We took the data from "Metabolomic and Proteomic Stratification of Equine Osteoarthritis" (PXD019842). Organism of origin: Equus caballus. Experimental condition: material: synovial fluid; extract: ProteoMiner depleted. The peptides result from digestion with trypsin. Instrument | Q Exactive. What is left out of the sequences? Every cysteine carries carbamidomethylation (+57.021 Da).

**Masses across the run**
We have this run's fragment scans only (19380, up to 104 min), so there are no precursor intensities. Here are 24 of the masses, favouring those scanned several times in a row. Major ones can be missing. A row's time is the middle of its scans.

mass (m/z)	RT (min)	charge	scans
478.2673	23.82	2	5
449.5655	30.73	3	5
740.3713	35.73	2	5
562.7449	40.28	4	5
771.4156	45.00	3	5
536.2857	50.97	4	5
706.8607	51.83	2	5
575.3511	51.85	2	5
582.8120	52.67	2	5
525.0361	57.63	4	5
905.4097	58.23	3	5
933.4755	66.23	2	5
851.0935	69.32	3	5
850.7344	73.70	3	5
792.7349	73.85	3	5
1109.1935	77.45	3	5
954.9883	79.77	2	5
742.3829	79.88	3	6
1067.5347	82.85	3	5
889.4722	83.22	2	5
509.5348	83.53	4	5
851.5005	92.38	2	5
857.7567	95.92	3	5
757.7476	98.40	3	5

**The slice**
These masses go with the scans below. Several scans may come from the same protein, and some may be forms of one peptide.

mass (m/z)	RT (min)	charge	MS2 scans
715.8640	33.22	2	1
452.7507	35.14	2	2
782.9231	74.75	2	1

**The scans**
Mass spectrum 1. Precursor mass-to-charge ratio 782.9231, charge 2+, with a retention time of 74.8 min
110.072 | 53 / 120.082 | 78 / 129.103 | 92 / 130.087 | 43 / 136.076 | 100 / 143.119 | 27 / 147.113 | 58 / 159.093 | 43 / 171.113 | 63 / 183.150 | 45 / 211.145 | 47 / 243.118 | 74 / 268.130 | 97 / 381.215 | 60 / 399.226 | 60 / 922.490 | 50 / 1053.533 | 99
Assignments: 147.113 = y1 +K | 922.490 = y8 | 1053.533 = y9 +M | 211.145 = b2 +LP | 399.226 = b4 +TS | 129.103 = y1-H2O | 130.087 = y1-NH3 | 381.215 = b4-H2O | 183.150 = a2 | 120.082 = F immonium
Assignment: LPTSIMFEISDALK
Chance of being right: 90%
Other candidates: none close
Protein: ABI family member 3 binding protein (ABI3BP, A0A3Q2KRV3)

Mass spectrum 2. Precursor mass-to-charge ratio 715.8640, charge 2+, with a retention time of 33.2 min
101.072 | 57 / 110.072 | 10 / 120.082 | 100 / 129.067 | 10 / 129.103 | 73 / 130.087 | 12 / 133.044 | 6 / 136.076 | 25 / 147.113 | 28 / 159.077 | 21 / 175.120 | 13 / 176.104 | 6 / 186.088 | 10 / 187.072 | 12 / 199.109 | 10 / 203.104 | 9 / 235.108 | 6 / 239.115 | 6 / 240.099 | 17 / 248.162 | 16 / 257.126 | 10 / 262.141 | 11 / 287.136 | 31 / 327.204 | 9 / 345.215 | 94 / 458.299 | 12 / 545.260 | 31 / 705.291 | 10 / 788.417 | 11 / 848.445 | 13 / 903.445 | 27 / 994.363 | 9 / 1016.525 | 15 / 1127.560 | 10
Assignments: 147.113 = y1 +K | 248.162 = y2 +T | 345.215 = y3 +P | 458.299 = y4 +L | 788.417 = y7 +SDQ | 903.445 = y8 +D | 1016.525 = y9 +L | 159.077 = b2 +TG | 287.136 = b3 +Q | 129.103 = y1-H2O | 130.087 = y1-NH3 | 327.204 = y3-H2O | 1127.560 = y10-NH3 | 101.072 = Q immonium
Assignment: TGQQLDSDQLPTK
Chance of being right: 99%
Other candidates: none close
Protein: ABI family member 3 binding protein (ABI3BP, A0A3Q2KRV3)

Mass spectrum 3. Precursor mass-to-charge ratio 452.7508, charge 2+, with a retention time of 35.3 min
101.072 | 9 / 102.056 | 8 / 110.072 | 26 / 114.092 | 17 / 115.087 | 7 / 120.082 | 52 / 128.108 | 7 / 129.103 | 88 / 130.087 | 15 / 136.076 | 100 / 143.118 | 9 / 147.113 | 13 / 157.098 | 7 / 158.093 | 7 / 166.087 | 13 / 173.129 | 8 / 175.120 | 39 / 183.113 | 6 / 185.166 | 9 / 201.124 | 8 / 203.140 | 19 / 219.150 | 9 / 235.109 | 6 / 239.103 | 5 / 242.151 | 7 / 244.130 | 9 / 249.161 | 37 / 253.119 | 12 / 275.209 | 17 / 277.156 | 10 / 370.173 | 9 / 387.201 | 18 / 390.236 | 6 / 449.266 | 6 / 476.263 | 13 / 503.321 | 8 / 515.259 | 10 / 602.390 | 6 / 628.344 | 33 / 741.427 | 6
Assignments: 147.113 = y1 +K | 275.209 = y2 +K | 390.236 = y3 +D | 628.344 = y5 +TH | 741.427 = y6 +I | 277.156 = b2 +YI | 515.259 = b4 +TH | 129.103 = y1-H2O | 130.087 = y1-NH3 | 249.161 = a2 | 110.072 = H immonium | 136.076 = Y immonium
Assignment: YITHDKK
Chance of being right: 98%
Other candidates: none close
Protein: Maestro heat like repeat family member 8 (MROH8, A0A9L0SZ19)

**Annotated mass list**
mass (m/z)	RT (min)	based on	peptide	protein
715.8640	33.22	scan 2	TGQQLDSDQLPTK	ABI3BP
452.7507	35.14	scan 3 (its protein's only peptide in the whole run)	YITHDKK	MROH8 (rests on one peptide)
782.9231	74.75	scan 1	LPTSIMFEISDALK	ABI3BP

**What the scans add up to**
- Scans 1 and 2: 2 peptides of ABI family member 3 binding protein (ABI3BP, A0A3Q2KRV3). These scans cover residues 287-300 and 1657-1669 of its 1708 residues.